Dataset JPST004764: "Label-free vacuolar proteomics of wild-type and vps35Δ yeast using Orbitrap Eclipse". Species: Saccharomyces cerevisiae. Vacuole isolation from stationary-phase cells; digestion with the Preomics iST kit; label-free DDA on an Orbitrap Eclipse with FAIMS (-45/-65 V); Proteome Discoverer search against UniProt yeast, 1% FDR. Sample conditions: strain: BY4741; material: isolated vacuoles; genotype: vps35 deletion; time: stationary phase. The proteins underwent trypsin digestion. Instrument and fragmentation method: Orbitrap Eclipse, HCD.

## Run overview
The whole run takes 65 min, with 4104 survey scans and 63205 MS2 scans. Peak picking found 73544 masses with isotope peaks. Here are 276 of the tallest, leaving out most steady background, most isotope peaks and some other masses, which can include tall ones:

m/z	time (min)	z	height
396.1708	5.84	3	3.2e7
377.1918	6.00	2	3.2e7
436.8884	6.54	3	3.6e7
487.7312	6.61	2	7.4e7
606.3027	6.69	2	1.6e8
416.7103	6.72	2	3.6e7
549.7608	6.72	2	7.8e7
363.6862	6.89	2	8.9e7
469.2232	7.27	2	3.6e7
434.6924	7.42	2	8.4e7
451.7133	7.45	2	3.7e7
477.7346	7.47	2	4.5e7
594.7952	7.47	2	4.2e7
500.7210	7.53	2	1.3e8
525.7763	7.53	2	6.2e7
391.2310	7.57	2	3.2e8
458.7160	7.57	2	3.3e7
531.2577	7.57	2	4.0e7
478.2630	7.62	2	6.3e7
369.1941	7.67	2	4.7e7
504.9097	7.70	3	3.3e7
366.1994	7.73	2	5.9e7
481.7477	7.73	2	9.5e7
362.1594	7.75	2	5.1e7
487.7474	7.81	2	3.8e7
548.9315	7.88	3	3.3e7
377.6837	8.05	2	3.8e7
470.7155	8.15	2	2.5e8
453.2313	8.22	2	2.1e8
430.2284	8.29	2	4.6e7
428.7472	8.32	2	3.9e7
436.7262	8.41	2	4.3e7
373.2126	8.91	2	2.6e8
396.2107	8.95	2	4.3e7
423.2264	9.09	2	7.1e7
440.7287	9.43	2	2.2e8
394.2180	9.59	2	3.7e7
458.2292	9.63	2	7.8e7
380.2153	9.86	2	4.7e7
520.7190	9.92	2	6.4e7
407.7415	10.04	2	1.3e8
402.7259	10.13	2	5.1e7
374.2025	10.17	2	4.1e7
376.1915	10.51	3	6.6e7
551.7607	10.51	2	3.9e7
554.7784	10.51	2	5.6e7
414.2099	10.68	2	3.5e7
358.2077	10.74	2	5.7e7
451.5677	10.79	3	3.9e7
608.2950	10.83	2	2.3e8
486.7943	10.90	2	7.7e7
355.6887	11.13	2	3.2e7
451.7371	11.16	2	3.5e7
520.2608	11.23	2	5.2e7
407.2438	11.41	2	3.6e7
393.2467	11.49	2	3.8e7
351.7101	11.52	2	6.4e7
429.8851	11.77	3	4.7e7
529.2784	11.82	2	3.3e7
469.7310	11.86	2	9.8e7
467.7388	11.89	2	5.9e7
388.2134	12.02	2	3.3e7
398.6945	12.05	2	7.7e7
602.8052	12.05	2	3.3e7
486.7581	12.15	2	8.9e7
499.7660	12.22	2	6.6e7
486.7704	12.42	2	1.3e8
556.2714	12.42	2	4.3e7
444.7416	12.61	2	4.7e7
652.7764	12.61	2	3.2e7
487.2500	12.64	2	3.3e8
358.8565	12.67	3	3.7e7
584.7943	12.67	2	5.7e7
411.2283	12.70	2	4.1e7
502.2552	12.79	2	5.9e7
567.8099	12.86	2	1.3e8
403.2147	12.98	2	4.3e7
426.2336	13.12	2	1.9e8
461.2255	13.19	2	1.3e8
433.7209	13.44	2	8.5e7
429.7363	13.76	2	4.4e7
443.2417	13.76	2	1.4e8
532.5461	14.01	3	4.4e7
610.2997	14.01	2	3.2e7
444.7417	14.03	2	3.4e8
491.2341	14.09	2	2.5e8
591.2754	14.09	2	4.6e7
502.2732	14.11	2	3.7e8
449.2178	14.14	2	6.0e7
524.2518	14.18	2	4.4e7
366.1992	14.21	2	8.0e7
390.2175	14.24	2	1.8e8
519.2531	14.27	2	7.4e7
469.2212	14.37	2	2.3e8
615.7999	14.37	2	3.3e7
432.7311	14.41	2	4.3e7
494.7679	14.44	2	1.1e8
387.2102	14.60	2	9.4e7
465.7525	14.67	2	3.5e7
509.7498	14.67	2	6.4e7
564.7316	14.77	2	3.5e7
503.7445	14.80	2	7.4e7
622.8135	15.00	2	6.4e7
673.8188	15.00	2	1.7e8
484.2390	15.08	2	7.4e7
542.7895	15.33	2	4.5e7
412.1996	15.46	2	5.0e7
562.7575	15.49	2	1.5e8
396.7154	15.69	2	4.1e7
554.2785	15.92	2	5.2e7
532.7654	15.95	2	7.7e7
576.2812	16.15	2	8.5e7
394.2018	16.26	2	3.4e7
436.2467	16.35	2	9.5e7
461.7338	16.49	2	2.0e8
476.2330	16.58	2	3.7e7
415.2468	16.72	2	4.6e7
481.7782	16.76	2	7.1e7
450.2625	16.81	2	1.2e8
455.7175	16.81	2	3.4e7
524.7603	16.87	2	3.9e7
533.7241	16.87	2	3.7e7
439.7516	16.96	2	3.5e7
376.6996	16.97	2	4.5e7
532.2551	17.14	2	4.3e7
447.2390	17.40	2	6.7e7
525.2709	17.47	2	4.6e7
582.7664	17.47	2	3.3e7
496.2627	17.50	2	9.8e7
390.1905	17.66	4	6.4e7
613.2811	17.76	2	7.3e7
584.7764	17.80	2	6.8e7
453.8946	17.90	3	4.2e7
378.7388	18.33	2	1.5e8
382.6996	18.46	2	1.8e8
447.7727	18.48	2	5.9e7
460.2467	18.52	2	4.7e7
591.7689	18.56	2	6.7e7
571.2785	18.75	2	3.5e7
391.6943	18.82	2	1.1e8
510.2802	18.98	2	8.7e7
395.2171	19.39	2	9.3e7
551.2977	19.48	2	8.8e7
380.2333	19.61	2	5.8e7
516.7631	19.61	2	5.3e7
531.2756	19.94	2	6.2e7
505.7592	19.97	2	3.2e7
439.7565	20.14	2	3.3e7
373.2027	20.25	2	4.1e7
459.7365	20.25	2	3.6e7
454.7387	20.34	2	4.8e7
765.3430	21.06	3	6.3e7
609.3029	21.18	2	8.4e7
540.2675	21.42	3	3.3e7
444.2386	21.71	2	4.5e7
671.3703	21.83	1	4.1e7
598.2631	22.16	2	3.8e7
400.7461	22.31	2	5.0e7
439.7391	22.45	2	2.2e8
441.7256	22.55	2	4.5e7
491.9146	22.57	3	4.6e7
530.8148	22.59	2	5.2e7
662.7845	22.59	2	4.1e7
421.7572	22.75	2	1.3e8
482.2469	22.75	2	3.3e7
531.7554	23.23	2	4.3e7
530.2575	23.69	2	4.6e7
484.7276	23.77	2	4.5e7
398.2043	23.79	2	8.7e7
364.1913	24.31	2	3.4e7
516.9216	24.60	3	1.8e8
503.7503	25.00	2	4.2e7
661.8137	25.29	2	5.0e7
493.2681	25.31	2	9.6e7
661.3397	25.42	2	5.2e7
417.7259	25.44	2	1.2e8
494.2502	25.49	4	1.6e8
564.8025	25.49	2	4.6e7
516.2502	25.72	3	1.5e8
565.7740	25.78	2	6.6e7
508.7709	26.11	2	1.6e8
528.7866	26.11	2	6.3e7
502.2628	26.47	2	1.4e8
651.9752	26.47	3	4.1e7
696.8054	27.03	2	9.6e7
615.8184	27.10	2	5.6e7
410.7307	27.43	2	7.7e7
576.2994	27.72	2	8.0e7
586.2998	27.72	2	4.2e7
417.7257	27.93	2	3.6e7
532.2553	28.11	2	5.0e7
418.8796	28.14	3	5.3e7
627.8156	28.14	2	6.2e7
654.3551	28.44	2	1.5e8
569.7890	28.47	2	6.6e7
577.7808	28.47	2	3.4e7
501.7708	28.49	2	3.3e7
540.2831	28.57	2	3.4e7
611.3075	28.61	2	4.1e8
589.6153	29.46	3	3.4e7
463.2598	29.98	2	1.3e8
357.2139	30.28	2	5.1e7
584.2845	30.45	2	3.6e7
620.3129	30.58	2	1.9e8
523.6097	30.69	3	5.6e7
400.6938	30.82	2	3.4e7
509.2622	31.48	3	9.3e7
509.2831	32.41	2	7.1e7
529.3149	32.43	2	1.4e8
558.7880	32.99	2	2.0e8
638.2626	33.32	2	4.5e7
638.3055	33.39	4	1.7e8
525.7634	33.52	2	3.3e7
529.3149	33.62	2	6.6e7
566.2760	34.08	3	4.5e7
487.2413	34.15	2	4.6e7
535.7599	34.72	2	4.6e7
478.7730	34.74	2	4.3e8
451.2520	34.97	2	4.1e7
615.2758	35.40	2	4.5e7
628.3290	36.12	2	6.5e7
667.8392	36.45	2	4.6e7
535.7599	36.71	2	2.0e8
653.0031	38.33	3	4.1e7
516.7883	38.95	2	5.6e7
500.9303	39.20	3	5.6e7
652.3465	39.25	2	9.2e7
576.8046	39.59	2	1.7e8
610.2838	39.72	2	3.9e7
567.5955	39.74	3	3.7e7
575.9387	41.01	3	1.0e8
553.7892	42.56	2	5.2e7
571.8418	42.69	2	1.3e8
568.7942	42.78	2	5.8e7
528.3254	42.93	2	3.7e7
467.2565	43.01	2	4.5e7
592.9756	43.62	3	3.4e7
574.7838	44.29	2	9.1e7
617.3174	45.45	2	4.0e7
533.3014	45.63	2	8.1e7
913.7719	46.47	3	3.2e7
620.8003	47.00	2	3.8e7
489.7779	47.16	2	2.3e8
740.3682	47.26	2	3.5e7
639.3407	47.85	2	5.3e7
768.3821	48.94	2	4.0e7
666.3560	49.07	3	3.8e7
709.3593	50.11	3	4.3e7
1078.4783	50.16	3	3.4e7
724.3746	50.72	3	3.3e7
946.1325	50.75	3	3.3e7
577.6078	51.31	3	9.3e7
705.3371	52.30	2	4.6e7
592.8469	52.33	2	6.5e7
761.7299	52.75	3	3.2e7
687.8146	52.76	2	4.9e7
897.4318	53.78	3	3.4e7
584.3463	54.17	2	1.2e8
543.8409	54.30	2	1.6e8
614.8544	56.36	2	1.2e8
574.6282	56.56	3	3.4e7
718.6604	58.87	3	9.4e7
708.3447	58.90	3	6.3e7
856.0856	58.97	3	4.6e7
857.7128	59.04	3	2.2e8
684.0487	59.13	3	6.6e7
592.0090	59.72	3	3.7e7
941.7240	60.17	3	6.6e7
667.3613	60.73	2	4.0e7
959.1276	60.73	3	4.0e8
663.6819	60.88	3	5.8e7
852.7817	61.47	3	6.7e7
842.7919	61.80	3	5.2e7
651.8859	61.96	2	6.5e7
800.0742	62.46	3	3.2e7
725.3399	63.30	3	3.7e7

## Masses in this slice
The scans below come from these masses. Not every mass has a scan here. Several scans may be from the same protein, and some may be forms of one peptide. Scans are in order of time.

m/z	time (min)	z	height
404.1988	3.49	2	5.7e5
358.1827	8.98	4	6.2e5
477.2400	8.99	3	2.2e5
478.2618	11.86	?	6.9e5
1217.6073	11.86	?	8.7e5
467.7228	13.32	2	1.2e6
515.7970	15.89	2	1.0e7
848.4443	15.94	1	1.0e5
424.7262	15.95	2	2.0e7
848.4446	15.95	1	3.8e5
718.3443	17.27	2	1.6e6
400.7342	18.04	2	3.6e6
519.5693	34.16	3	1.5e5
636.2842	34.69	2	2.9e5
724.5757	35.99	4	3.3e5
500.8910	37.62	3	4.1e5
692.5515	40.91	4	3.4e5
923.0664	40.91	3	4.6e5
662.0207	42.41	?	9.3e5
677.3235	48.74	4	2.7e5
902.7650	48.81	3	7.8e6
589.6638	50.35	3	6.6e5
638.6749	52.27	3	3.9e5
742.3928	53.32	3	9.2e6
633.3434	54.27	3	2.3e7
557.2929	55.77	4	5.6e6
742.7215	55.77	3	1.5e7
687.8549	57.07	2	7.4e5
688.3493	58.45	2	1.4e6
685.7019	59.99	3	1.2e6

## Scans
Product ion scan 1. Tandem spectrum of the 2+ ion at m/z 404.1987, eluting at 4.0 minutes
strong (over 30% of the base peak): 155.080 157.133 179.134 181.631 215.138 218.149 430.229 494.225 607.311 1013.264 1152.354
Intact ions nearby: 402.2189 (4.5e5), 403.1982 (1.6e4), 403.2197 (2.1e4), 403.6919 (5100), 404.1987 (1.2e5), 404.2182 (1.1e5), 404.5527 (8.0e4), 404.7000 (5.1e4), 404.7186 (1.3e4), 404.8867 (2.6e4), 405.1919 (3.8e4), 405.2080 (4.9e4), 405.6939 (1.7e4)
Fragment matches: 218.149 [y2], 494.225 [y4], 607.311 [y5], 430.229 [y4-CH4SO]
Leading candidate: EALEM[+15.9949]AK, 99%
Source protein: Putative Xaa-Pro aminopeptidase FRA1 (FRA1, Q07825)

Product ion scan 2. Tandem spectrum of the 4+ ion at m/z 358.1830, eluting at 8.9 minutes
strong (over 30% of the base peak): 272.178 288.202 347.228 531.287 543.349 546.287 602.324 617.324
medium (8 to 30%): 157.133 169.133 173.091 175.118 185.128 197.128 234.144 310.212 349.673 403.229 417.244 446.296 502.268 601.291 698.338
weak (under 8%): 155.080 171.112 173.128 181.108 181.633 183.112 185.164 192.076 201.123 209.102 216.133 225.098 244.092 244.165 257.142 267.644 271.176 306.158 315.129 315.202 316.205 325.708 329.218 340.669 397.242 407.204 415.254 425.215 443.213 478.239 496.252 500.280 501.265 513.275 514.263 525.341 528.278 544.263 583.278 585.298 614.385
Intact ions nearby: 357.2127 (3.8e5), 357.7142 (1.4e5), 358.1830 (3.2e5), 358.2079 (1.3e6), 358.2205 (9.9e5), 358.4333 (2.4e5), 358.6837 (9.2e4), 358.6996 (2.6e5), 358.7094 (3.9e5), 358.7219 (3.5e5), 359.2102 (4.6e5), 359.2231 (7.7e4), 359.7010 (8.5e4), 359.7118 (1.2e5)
Fragment matches: 175.118 [y1], 306.158 [y2], 443.213 [y3], 544.263 [y4], 601.291 [y5], 698.338 [y6], 349.673 [y6++], 209.102 [b2], 496.252 [b5], 583.278 [y5-H2O], 340.669 [y6-H2O++], 478.239 [b5-H2O], 181.108 [a2]
Leading candidate: AHSISHVPGTHMR, 90%
Source protein: Putative Xaa-Pro aminopeptidase FRA1 (FRA1, Q07825)
Probably co-isolated: TAPVISK/2 at m/z 358.22, with 173.091 [b2], 234.144 [y2], 347.228 [y3], 446.296 [y4], 543.349 [y5], 614.385 [y6]

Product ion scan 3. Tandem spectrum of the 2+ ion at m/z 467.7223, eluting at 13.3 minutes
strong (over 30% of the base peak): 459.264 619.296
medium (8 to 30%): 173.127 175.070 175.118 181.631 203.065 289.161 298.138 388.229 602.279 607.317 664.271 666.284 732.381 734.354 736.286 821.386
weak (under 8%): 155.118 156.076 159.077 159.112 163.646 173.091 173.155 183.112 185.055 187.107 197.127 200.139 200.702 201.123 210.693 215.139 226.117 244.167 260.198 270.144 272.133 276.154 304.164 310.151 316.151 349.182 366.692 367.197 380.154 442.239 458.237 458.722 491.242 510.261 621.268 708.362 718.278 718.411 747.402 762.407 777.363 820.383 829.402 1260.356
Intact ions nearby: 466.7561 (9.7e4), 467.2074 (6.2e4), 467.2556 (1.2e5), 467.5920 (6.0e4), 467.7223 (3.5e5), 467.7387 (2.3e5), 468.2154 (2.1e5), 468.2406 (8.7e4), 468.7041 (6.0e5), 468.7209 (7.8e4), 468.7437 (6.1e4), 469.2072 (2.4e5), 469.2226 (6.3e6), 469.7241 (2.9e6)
Fragment matches: 175.118 [y1], 289.161 [y2], 388.229 [y3], 459.264 [y4], 619.296 [y5], 310.151 [y5++], 732.381 [y6], 366.692 [y6++], 203.065 [b2], 316.151 [b3], 272.133 [y2-NH3], 442.239 [y4-NH3], 185.055 [b2-H2O], 298.138 [b3-H2O], 175.070 [a2], 458.722 [precursor-H2O++], 173.127 [int. SL-CO], 183.112 [int. SL-H2O], 201.123 [int. SL]
Leading candidate: DSLC[+57.0215]AVNR, 99%
Source protein: Putative Xaa-Pro aminopeptidase FRA1 (FRA1, Q07825)

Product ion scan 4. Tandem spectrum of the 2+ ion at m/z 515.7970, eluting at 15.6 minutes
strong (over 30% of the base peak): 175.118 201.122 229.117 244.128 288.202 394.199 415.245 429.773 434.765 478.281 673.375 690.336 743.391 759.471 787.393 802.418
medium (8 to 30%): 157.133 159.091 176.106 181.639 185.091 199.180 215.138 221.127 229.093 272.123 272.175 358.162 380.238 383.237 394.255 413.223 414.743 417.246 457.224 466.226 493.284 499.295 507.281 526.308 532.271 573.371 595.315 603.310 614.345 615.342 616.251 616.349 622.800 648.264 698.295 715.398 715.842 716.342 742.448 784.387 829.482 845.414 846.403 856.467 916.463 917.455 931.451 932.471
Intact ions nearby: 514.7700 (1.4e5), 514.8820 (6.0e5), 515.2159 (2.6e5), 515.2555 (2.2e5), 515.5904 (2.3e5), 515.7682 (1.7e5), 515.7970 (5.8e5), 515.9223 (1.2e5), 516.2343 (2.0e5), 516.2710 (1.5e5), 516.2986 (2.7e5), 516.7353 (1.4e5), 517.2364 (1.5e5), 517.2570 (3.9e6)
Fragment matches: 175.118 [y1], 288.202 [y2], 417.246 [y3], 759.471 [y6], 380.238 [y6++], 272.123 [b3], 614.345 [b6], 743.391 [b7], 856.467 [b8], 742.448 [y6-NH3], 244.128 [a3], 715.398 [a7], 507.281 [precursor-NH3++]
Leading candidate: AAEKLTEIR, 85%
Source protein: Putative Xaa-Pro aminopeptidase FRA1 (FRA1, Q07825)

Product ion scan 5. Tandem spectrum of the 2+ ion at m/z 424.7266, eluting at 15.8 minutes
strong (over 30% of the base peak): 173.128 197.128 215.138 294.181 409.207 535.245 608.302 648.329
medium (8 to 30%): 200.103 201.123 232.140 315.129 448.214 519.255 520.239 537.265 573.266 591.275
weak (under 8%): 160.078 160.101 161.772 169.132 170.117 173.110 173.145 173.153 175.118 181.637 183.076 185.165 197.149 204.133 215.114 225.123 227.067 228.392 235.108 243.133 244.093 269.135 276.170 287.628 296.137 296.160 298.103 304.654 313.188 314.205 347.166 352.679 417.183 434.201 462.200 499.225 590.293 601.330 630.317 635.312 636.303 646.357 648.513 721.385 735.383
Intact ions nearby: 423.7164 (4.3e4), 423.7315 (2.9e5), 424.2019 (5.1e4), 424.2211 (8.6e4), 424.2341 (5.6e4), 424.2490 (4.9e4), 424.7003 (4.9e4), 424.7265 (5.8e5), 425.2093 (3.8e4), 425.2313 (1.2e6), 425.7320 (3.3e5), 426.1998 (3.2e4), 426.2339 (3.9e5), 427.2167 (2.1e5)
Fragment matches: 175.118 [y1], 232.140 [y2], 347.166 [y3], 448.214 [y4], 535.245 [y5], 648.329 [y6], 201.123 [b2], 314.205 [b3], 215.114 [y2-NH3], 630.317 [y6-H2O], 173.128 [a2]
Leading candidate: SILSTDGR, 99%
Source protein: Putative Xaa-Pro aminopeptidase FRA1 (FRA1, Q07825)

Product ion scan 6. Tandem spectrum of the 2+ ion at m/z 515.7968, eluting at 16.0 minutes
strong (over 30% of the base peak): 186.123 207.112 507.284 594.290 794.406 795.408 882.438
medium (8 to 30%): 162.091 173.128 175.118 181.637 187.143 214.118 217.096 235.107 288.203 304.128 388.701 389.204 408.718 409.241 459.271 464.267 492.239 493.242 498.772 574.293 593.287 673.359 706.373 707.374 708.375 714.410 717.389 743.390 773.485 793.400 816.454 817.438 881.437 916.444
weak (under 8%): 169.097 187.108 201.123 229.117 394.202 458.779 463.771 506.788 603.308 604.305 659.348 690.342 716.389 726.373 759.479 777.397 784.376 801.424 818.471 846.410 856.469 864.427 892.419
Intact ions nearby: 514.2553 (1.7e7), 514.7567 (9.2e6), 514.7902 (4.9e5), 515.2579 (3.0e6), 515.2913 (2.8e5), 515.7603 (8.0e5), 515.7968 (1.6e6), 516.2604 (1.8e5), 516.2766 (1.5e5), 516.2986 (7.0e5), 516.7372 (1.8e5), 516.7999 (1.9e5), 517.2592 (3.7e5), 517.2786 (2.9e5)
Same precursor as scan 4 and at about the same time. Recurring here: scan 4's b7, b8, y1, y2 and y6.
Fragment matches: 175.118 [y1], 288.203 [y2], 759.479 [y6], 743.390 [b7], 856.469 [b8], 726.373 [b7-NH3], 506.788 [precursor-H2O++], 507.284 [precursor-NH3++]
Leading candidate: AAEKLTEIR, 85%
Source protein: Putative Xaa-Pro aminopeptidase FRA1 (FRA1, Q07825)
Probably co-isolated: FSSLTSTER/2 at m/z 514.25, with 235.107 [b2], 492.239 [y4], 593.287 [y5], 706.373 [y6], 793.400 [y7]

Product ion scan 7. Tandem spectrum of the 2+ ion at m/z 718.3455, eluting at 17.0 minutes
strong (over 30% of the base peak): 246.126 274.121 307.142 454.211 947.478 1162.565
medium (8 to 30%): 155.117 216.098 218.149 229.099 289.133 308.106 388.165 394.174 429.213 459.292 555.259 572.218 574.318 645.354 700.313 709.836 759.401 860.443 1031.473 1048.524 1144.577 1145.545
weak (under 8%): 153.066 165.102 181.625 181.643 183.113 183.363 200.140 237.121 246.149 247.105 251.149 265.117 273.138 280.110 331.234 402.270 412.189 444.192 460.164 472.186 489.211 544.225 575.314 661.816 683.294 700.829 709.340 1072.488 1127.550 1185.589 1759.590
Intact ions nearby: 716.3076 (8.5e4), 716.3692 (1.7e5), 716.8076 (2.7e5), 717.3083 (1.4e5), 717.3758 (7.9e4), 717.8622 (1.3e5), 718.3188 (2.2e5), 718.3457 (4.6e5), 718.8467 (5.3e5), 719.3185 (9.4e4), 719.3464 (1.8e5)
Fragment matches: 218.149 [y2], 331.234 [y3], 402.270 [y4], 459.292 [y5], 574.318 [y6], 645.354 [y7], 759.401 [y8], 860.443 [y9], 947.478 [y10], 1048.524 [y11], 1162.565 [y12], 274.121 [b2], 388.165 [b3], 489.211 [b4], 200.140 [y2-H2O], 1145.545 [y12-NH3], 472.186 [b4-NH3], 246.126 [a2], 709.340 [precursor-H2O++], 709.836 [precursor-NH3++], 216.098 [int. NT]
Leading candidate: C[+57.0215]LNTSTNAN[+0.9840]GAIAK, 99%
Source protein: Putative Xaa-Pro aminopeptidase FRA1 (FRA1, Q07825)

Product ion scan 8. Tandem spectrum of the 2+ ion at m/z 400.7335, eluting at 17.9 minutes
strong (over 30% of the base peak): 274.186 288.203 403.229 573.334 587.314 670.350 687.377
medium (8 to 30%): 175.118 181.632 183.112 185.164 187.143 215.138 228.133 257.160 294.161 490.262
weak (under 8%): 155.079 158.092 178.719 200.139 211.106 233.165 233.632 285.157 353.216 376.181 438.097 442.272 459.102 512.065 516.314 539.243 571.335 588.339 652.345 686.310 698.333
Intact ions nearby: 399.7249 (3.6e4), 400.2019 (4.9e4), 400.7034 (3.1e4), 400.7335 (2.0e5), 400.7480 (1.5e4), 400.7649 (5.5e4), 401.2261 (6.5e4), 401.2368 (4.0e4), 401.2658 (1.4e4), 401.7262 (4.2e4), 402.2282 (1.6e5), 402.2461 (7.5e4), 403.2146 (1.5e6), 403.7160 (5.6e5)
Fragment matches: 175.118 [y1], 274.186 [y2], 403.229 [y3], 516.314 [y4], 573.334 [y5], 687.377 [y6], 228.133 [b2], 285.157 [b3], 158.092 [y1-NH3], 670.350 [y6-NH3], 211.106 [b2-NH3], 200.139 [a2], 257.160 [a3]
Leading candidate: INGIEVR, 99%
Source protein: Putative Xaa-Pro aminopeptidase FRA1 (FRA1, Q07825)

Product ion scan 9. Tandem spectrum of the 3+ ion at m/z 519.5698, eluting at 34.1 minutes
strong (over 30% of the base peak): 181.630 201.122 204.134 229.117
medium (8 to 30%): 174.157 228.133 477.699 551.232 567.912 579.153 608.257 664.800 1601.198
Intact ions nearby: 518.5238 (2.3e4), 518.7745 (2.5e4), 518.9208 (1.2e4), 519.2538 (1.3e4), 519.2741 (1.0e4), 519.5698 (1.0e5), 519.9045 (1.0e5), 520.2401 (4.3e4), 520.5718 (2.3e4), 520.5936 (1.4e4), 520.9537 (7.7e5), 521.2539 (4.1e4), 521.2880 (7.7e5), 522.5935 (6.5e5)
Fragment matches: 204.134 [y2], 477.699 [y8++], 551.232 [y9++], 608.257 [y10++], 664.800 [y11++], 229.117 [b2], 201.122 [a2], 228.133 [int. LN]
Leading candidate: DLLNFNDDH[+57.0215]PDGK, 10%; DLLNFND[+57.0215]DHPDGK, 10%; DLLNFNDD[+57.0215]HPDGK, 10%; DLLNFNDDHPD[+57.0215]GK, 5%
Too few site-determining ions to place the modification firmly.
Source protein: Putative Xaa-Pro aminopeptidase FRA1 (FRA1, Q07825), if the peptide is right

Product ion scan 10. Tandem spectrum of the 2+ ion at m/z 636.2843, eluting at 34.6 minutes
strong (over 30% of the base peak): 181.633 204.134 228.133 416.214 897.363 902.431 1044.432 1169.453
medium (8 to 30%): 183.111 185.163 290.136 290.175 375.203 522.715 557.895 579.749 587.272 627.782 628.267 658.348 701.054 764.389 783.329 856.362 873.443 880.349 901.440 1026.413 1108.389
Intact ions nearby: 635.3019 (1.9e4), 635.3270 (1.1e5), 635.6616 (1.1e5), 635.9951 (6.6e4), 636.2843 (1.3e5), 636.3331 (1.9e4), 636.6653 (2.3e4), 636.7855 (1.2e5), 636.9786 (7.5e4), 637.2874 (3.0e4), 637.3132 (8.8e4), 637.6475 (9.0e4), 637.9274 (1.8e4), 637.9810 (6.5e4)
Fragment matches: 204.134 [y2], 416.214 [y4], 783.329 [y7], 897.363 [y8], 1044.432 [y9], 522.715 [y9++], 579.749 [y10++], 228.133 [b2], 375.203 [b3], 856.362 [b7], 880.349 [y8-NH3], 1026.413 [y9-H2O], 627.782 [precursor-NH3++]
Leading candidate: LNFNDDHPDGK, 99%
Source protein: Putative Xaa-Pro aminopeptidase FRA1 (FRA1, Q07825)

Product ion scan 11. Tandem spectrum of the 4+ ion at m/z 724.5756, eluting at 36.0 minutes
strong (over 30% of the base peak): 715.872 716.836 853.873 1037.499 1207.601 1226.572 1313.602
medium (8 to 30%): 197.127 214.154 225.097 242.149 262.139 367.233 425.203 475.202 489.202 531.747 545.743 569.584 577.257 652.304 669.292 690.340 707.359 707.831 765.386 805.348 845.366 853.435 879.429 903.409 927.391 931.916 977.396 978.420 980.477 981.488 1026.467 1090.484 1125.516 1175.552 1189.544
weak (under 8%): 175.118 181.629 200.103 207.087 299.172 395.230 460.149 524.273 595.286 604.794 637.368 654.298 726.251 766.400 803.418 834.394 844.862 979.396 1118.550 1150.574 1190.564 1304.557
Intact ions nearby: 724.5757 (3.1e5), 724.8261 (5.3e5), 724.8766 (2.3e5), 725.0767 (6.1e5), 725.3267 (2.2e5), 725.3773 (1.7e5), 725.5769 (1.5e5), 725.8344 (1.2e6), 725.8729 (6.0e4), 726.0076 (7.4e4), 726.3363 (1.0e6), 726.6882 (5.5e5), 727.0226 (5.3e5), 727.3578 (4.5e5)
Fragment matches: 175.118 [y1], 637.368 [y5], 766.400 [y6], 853.435 [y7], 981.488 [y8], 1118.550 [y9], 805.348 [y13++], 853.873 [y14++], 569.584 [y14+++], 903.409 [y15++], 654.298 [b5], 977.396 [b7], 489.202 [b7++], 1090.484 [b8], 545.743 [b8++], 1189.544 [b9], 595.286 [b9++], 1304.557 [b21++], 844.862 [y14-H2O++], 845.366 [y14-NH3++], 460.149 [int. PSC[+57.0215]D], 726.251 [int. PSC[+57.0215]DEH]
Leading candidate: KHDLC[+57.0215]C[+57.0215]YIVPSC[+57.0215]DEHQSEYVSLR, 99%
Source protein: Putative Xaa-Pro aminopeptidase FRA1 (FRA1, Q07825)

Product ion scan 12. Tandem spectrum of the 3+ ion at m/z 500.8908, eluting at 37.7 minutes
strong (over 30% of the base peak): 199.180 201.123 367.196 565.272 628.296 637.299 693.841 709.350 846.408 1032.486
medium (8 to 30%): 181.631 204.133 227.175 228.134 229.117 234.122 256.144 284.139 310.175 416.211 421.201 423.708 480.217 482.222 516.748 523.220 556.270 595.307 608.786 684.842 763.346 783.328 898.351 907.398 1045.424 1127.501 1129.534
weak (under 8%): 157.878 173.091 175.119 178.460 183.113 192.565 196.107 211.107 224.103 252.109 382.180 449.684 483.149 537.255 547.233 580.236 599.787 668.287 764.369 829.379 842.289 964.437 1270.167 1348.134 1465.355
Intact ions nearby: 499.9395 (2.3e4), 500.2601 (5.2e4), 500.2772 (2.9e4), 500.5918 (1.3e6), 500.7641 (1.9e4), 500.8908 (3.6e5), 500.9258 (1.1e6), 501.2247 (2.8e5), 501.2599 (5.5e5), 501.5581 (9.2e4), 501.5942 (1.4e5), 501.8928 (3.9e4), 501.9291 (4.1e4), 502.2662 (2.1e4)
Relative to scan 10, the neutral mass is about 229.10 Da heavier. Shared peaks include that scan's y2, y4 and y7.
Fragment matches: 204.133 [y2], 416.211 [y4], 668.287 [y6], 783.328 [y7], 898.351 [y8], 449.684 [y8++], 1045.424 [y9], 523.220 [y9++], 580.236 [y10++], 229.117 [b2], 211.107 [b2-H2O], 201.123 [a2]
Leading candidate: DLLNFN[+0.9840]DDHPDGK, 95%
Source protein: Putative Xaa-Pro aminopeptidase FRA1 (FRA1, Q07825)

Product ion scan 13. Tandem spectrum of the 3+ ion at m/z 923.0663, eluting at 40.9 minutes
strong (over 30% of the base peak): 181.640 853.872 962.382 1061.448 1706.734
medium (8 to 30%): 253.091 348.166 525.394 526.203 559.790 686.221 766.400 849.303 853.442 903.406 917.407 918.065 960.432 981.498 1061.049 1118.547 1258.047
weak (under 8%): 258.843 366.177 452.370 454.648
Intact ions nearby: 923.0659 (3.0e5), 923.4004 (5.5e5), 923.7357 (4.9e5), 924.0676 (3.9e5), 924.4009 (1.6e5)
Against scan 11, the neutral mass is about 128.10 Da lighter. The peaks in common include scan 11's y6, y7, y8, y9, y14++ and y15++. Shifted by that mass: scan 11's b5 to 526.203 (b4 here), b7 to 849.303 (b6 here), b8 to 962.382 (b7 here), b9 to 1061.448 (b8 here).
Fragment matches: 766.400 [y6], 853.442 [y7], 981.498 [y8], 1118.547 [y9], 559.790 [y9++], 1706.734 [y14], 853.872 [y14++], 903.406 [y15++], 1258.047 [y20++], 253.091 [b2], 366.177 [b3], 526.203 [b4], 849.303 [b6], 962.382 [b7], 1061.448 [b8], 348.166 [b3-H2O]
Leading candidate: HDLC[+57.0215]C[+57.0215]YIVPSC[+57.0215]DEHQSEYVSLR, 90%
Source protein: Putative Xaa-Pro aminopeptidase FRA1 (FRA1, Q07825)

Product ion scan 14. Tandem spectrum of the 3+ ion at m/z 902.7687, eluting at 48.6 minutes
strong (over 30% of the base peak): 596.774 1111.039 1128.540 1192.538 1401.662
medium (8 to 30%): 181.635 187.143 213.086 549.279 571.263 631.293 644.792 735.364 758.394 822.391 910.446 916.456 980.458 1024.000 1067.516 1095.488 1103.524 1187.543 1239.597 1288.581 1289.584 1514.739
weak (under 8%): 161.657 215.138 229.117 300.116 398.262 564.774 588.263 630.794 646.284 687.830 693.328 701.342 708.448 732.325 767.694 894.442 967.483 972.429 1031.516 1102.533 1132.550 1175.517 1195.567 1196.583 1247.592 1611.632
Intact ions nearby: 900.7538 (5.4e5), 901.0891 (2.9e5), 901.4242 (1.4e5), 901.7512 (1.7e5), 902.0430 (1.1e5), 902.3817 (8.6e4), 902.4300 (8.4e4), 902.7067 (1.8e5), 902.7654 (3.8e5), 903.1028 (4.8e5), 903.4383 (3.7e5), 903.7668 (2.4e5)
Fragment matches: 549.279 [y4], 735.364 [y5], 822.391 [y6], 980.458 [y8], 1095.488 [y9], 1192.538 [y10], 596.774 [y10++], 916.456 [y15++], 1103.524 [y19++], 215.138 [b2], 571.263 [b11++], 1288.581 [b12], 644.792 [b12++], 1401.662 [b13], 701.342 [b13++], 1514.739 [b14], 758.394 [y6-CH4SO], 1128.540 [y10-CH4SO], 1175.517 [y10-NH3], 564.774 [y10-CH4SO++], 588.263 [y10-NH3++], 187.143 [a2], 213.086 [int. PD], 300.116 [int. PDS], 1289.584 [b12 isotope]
Leading candidate: ITSQASSAEHEFLIPDSASWQM[+15.9949]VR, 90%
Source protein: Putative Xaa-Pro aminopeptidase FRA1 (FRA1, Q07825)

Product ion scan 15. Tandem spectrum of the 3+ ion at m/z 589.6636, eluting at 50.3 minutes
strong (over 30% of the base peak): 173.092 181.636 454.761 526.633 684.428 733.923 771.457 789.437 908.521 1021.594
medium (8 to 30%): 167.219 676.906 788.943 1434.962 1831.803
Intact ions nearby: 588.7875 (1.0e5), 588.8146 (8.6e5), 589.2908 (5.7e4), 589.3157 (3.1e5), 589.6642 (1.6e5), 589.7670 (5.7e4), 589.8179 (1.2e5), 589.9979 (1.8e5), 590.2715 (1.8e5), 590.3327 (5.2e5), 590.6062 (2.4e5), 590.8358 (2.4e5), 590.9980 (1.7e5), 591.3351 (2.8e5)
Fragment matches: 684.428 [y6], 771.457 [y7], 908.521 [y8], 454.761 [y8++], 1021.594 [y9], 676.906 [y12++], 733.923 [y13++], 173.092 [b2], 788.943 [y14-H2O++], 789.437 [y14-NH3++]
Leading candidate: TAQNFAIIHSPIDVLK, 90%
Source protein: Putative Xaa-Pro aminopeptidase FRA1 (FRA1, Q07825)

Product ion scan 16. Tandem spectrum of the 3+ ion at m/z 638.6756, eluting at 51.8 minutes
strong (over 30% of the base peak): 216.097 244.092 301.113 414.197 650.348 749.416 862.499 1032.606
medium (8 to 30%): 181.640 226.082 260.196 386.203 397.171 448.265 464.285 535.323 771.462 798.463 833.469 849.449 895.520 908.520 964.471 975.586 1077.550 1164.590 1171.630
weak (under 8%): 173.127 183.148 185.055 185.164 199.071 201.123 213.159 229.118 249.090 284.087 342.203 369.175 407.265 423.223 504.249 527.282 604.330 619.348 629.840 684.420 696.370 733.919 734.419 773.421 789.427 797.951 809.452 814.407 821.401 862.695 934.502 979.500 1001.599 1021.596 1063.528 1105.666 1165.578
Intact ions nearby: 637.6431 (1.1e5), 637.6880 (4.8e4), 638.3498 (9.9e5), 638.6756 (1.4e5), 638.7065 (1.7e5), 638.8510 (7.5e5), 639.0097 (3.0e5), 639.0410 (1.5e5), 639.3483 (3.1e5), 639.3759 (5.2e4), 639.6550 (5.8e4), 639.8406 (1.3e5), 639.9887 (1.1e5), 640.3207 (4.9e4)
Against scan 15, this peptide measures about 147.04 Da heavier. Recurring here: that scan's y7, y8, y9 and y13++.
Fragment matches: 260.196 [y2], 771.462 [y7], 908.520 [y8], 1021.596 [y9], 733.919 [y13++], 797.951 [y14++], 833.469 [y15++], 249.090 [b2], 734.419 [y13++ isotope]
Leading candidate: M[+15.9949]TAQNFAIIHSPIDVLK, 90%
Source protein: Putative Xaa-Pro aminopeptidase FRA1 (FRA1, Q07825)
Probably co-isolated: IKDPNQLPLPPVDLNIK/3 at m/z 638.71, with 696.370 [b6], 809.452 [b7], 895.520 [y8], 1105.666 [y10]

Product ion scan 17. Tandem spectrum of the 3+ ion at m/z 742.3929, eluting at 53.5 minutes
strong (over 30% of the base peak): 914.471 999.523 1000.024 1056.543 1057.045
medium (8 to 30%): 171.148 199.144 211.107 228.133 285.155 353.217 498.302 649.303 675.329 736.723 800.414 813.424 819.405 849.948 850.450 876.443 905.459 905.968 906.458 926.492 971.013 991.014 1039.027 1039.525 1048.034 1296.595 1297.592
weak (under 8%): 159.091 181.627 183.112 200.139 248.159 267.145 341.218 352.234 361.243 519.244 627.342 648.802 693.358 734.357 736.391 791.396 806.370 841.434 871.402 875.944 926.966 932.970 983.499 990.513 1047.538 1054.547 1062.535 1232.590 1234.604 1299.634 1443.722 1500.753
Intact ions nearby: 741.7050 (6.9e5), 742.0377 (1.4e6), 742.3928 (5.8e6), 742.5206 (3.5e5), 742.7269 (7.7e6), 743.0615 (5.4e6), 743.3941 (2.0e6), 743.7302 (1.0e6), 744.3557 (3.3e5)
Fragment matches: 248.159 [y2], 361.243 [y3], 498.302 [y4], 627.342 [y5], 813.424 [y6], 1443.722 [y11], 800.414 [y12++], 849.948 [y13++], 914.471 [y14++], 971.013 [y15++], 999.523 [y16++], 1056.543 [y17++], 228.133 [b2], 285.155 [b3], 932.970 [b15++], 841.434 [y13-NH3++], 905.459 [y14-H2O++], 990.513 [y16-H2O++], 991.014 [y16-NH3++], 1047.538 [y17-H2O++], 1048.034 [y17-NH3++], 211.107 [b2-NH3], 267.145 [b3-H2O], 791.396 [b13-NH3++], 200.139 [a2], 736.391 [precursor-H2O+++], 736.723 [precursor-NH3+++], 159.091 [immonium W], 850.450 [y13++ isotope], 905.968 [y14-H2O++ isotope], 1000.024 [y16++ isotope], 1057.045 [y17++ isotope]
Leading candidate: INGIEVRPYEQIWEHLTK, 99%
Source protein: Putative Xaa-Pro aminopeptidase FRA1 (FRA1, Q07825)

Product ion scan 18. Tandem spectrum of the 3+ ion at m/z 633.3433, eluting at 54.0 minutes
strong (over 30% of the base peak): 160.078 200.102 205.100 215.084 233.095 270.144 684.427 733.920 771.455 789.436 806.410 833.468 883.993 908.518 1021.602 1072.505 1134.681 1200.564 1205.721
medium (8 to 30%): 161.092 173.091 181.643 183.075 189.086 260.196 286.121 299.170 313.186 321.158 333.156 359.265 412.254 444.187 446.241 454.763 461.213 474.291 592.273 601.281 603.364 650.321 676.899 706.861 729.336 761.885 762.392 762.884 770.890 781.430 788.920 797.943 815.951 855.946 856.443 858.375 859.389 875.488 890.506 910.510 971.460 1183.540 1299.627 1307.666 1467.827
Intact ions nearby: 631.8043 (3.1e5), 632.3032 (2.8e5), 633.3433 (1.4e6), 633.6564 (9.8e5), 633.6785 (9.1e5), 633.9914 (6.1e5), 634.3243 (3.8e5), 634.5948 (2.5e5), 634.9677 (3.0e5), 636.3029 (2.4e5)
Relative to scan 16, the neutral mass is about 16.00 Da lighter. Recurring here: that scan's y2, y7, y8, y9, y13++, y14++ and y15++. Moved by the same mass: that scan's b2 to 233.095.
Fragment matches: 260.196 [y2], 359.265 [y3], 474.291 [y4], 684.427 [y6], 771.455 [y7], 908.518 [y8], 454.763 [y8++], 1021.602 [y9], 1134.681 [y10], 1205.721 [y11], 603.364 [y11++], 676.899 [y12++], 733.920 [y13++], 797.943 [y14++], 833.468 [y15++], 883.993 [y16++], 233.095 [b2], 890.506 [y8-H2O], 789.436 [y14-NH3++], 215.084 [b2-H2O], 286.121 [b3-H2O], 205.100 [a2], 173.091 [int. TA], 200.102 [int. AQ], 333.156 [int. NFA], 446.241 [int. NFAI], 461.213 [int. AQNF]
Leading candidate: MTAQNFAIIHSPIDVLK, 99%
Source protein: Putative Xaa-Pro aminopeptidase FRA1 (FRA1, Q07825)

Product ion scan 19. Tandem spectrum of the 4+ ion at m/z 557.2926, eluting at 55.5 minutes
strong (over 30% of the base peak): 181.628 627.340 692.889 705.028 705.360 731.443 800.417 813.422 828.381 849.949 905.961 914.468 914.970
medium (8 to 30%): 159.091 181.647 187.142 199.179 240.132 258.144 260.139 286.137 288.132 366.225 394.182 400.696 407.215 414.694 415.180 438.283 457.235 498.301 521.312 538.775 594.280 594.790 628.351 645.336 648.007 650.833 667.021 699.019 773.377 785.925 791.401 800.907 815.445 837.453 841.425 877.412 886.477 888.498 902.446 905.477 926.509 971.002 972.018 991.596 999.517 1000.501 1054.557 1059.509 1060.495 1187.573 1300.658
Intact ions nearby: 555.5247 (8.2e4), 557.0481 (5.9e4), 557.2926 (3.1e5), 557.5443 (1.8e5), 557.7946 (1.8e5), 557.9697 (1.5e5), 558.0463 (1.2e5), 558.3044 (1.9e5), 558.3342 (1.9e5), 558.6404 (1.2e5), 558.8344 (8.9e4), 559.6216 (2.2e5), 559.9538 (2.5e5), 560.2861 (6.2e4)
Compared with scan 17, this peptide measures about 0.98 Da heavier. Recurring here: that scan's y4, y6, y13++, y14++, y15++ and y16++. Shifted by that mass: that scan's b3 to 286.137.
Fragment matches: 498.301 [y4], 813.422 [y6], 407.215 [y6++], 926.509 [y7], 1054.557 [y8], 849.949 [y13++], 914.468 [y14++], 971.002 [y15++], 999.517 [y16++], 705.028 [y17+++], 286.137 [b3], 627.340 [b6], 1300.658 [b11], 650.833 [b11++], 800.417 [b13++], 841.425 [y13-NH3++], 905.477 [y14-H2O++], 905.961 [y14-NH3++], 791.401 [b13-H2O++], 258.144 [a3], 415.180 [int. N[+0.9840]GIE], 159.091 [immonium W], 705.360 [y17+++ isotope], 914.970 [y14++ isotope]
Leading candidate: IN[+0.9840]GIEVRPYEQIWEHLTK, 98%
Source protein: Putative Xaa-Pro aminopeptidase FRA1 (FRA1, Q07825)

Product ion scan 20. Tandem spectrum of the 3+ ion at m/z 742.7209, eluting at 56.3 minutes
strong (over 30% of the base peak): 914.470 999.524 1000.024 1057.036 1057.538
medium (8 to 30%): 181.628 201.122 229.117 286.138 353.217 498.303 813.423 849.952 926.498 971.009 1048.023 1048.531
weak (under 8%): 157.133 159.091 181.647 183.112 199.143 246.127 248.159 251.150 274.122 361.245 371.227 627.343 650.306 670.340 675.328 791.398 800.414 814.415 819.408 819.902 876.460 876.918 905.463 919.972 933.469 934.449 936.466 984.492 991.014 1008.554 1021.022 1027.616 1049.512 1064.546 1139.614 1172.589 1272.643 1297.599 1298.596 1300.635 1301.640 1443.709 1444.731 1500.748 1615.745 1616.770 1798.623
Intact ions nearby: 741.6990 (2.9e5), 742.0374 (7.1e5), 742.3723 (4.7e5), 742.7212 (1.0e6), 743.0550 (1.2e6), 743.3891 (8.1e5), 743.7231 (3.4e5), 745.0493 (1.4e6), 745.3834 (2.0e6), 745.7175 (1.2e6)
Same neutral mass as scan 19, at another charge. The peaks in common include scan 19's b13++, y4, y6, y7, y13++, y14++, y15++ and y16++.
Fragment matches: 248.159 [y2], 361.245 [y3], 498.303 [y4], 813.423 [y6], 926.498 [y7], 1443.709 [y11], 849.952 [y13++], 914.470 [y14++], 971.009 [y15++], 999.524 [y16++], 1057.036 [y17++], 229.117 [b2], 286.138 [b3], 1172.589 [b10], 1300.635 [b11], 800.414 [b13++], 933.469 [b15++], 905.463 [y14-H2O++], 991.014 [y16-NH3++], 1048.023 [y17-H2O++], 1048.531 [y17-NH3++], 791.398 [b13-H2O++], 201.122 [a2], 251.150 [int. HL], 159.091 [immonium W], 1000.024 [y16++ isotope], 1057.538 [y17++ isotope], 1301.640 [b11 isotope]
Leading candidate: IN[+0.9840]GIEVRPYEQIWEHLTK, 99%
Source protein: Putative Xaa-Pro aminopeptidase FRA1 (FRA1, Q07825)

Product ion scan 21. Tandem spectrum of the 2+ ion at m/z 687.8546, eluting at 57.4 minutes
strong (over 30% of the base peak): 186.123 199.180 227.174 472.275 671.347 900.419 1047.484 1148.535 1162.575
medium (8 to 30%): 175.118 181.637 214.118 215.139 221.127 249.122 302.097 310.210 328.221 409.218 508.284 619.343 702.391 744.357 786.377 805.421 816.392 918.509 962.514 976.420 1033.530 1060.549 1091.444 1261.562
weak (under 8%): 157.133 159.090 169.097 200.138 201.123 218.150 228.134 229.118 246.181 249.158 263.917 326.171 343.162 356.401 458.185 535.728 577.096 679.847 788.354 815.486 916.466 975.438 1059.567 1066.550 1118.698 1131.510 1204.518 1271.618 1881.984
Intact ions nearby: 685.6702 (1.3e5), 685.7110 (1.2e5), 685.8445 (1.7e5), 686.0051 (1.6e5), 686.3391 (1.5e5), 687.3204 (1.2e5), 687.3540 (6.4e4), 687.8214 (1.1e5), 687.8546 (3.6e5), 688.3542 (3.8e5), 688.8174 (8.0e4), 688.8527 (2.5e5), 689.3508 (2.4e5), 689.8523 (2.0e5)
Fragment matches: 175.118 [y1], 409.218 [y3], 508.284 [y4], 671.347 [y5], 786.377 [y6], 900.419 [y7], 1047.484 [y8], 1148.535 [y9], 227.174 [b2], 328.221 [b3], 1131.510 [y9-NH3], 310.210 [b3-H2O], 199.180 [a2], 215.139 [int. IT], 221.127 [int. TF-CO], 249.122 [int. TF]
Leading candidate: LITFNDYVSFR, 99%
Source protein: Putative Xaa-Pro aminopeptidase FRA1 (FRA1, Q07825)

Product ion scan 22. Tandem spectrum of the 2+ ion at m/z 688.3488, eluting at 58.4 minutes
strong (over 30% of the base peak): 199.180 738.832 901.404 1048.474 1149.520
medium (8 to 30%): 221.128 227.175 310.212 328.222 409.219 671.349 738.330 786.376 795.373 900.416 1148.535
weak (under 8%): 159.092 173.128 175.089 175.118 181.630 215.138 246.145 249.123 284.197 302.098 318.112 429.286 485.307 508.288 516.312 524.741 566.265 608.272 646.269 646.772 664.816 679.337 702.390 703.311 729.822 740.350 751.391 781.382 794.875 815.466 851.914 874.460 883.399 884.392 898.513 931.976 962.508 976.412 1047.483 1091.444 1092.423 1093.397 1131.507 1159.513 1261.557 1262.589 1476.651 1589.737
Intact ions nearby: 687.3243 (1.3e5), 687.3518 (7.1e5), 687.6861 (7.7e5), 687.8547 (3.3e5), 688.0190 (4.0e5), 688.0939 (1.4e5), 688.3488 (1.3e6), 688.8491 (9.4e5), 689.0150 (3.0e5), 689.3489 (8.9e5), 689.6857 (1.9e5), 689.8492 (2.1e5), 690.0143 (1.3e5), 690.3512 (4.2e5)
Relative to scan 21, this peptide measures about 0.99 Da heavier. The peaks in common include that scan's b2, b3, y1, y3, y4, y5 and y6. Moved by the same mass: scan 21's y7 to 901.404, y8 to 1048.474, y9 to 1149.520.
Fragment matches: 175.118 [y1], 409.219 [y3], 508.288 [y4], 671.349 [y5], 786.376 [y6], 901.404 [y7], 1048.474 [y8], 524.741 [y8++], 1149.520 [y9], 227.175 [b2], 328.222 [b3], 883.399 [y7-H2O], 1131.507 [y9-H2O], 310.212 [b3-H2O], 199.180 [a2], 679.337 [precursor-H2O++], 215.138 [int. IT], 221.128 [int. TF-CO], 249.123 [int. TF]
Leading candidate: LITFN[+0.9840]DYVSFR, 99%
Source protein: Putative Xaa-Pro aminopeptidase FRA1 (FRA1, Q07825)

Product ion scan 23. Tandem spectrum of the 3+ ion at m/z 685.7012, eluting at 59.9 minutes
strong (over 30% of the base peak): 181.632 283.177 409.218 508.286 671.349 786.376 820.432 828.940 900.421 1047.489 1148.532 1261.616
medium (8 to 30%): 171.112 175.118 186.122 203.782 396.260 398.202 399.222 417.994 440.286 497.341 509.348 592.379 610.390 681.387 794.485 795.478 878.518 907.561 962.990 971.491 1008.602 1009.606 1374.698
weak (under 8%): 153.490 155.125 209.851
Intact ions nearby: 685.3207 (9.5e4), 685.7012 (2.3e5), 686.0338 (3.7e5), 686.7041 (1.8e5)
Against scan 21, this peptide measures about 680.39 Da heavier. Recurring here: that scan's y1, y3, y4, y5, y6, y7, y8 and y9. Moved by the same mass: scan 21's b2 to 907.561 (b8 here), b3 to 1008.602 (b9 here).
Fragment matches: 175.118 [y1], 409.218 [y3], 508.286 [y4], 671.349 [y5], 786.376 [y6], 900.421 [y7], 1047.489 [y8], 1148.532 [y9], 1261.616 [y10], 1374.698 [y11], 828.940 [y13++], 171.112 [b2], 399.222 [b4], 681.387 [b6], 907.561 [b8], 1008.602 [b9], 820.432 [y13-NH3++], 962.990 [y16-NH3++], 283.177 [int. PK[+57.0215]], 396.260 [int. PK[+57.0215]L], 398.202 [int. DPK[+57.0215]], 610.390 [int. PK[+57.0215]LIT], 1009.606 [b9 isotope]
Leading candidate: IGIDPK[+57.0215]LITFNDYVSFR, 75%
Source protein: Putative Xaa-Pro aminopeptidase FRA1 (FRA1, Q07825), if the peptide is right

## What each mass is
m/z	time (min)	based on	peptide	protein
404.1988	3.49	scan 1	EALEM[+15.9949]AK	FRA1
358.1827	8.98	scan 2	AHSISHVPGTHMR	FRA1
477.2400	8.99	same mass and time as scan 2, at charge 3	AHSISHVPGTHMR	FRA1
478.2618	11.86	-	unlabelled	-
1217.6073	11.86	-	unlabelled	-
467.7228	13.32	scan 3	DSLC[+57.0215]AVNR	FRA1
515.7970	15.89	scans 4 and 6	AAEKLTEIR	FRA1
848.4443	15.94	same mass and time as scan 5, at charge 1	SILSTDGR	FRA1
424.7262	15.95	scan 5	SILSTDGR	FRA1
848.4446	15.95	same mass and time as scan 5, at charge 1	SILSTDGR	FRA1
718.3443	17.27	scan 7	C[+57.0215]LNTSTNAN[+0.9840]GAIAK	FRA1
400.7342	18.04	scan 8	INGIEVR	FRA1
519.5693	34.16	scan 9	DLLNFNDDH[+57.0215]PDGK (only a guess)	FRA1, if the peptide is right
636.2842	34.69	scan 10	LNFNDDHPDGK	FRA1
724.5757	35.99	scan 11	KHDLC[+57.0215]C[+57.0215]YIVPSC[+57.0215]DEHQSEYVSLR	FRA1
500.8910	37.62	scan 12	DLLNFN[+0.9840]DDHPDGK	FRA1
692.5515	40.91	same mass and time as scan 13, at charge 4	HDLC[+57.0215]C[+57.0215]YIVPSC[+57.0215]DEHQSEYVSLR	FRA1
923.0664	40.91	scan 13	HDLC[+57.0215]C[+57.0215]YIVPSC[+57.0215]DEHQSEYVSLR	FRA1
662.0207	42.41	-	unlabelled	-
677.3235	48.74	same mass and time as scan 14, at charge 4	ITSQASSAEHEFLIPDSASWQM[+15.9949]VR	FRA1
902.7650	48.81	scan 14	ITSQASSAEHEFLIPDSASWQM[+15.9949]VR	FRA1
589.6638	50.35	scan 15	TAQNFAIIHSPIDVLK	FRA1
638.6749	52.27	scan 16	M[+15.9949]TAQNFAIIHSPIDVLK	FRA1
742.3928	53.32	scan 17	INGIEVRPYEQIWEHLTK	FRA1
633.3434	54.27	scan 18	MTAQNFAIIHSPIDVLK	FRA1
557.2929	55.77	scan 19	IN[+0.9840]GIEVRPYEQIWEHLTK	FRA1
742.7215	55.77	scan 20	IN[+0.9840]GIEVRPYEQIWEHLTK	FRA1
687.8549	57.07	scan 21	LITFNDYVSFR	FRA1
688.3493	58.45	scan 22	LITFN[+0.9840]DYVSFR	FRA1
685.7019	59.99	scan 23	IGIDPK[+57.0215]LITFNDYVSFR (uncertain)	FRA1, if the peptide is right

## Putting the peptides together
- Scans 1, 2, 3, 4, 5, 6, 7, 8, 10, 11, 12, 13, 14, 15, 16, 17, 18, 19, 20, 21 and 22: 16 peptides of Putative Xaa-Pro aminopeptidase FRA1 (FRA1, Q07825). These scans cover residues 12-24, 94-101, 118-140, 162-182, 214-220, 238-248, 380-435, 437-453 and 498-506 of its 749 residues. Scans 9 and 23 may belong here too.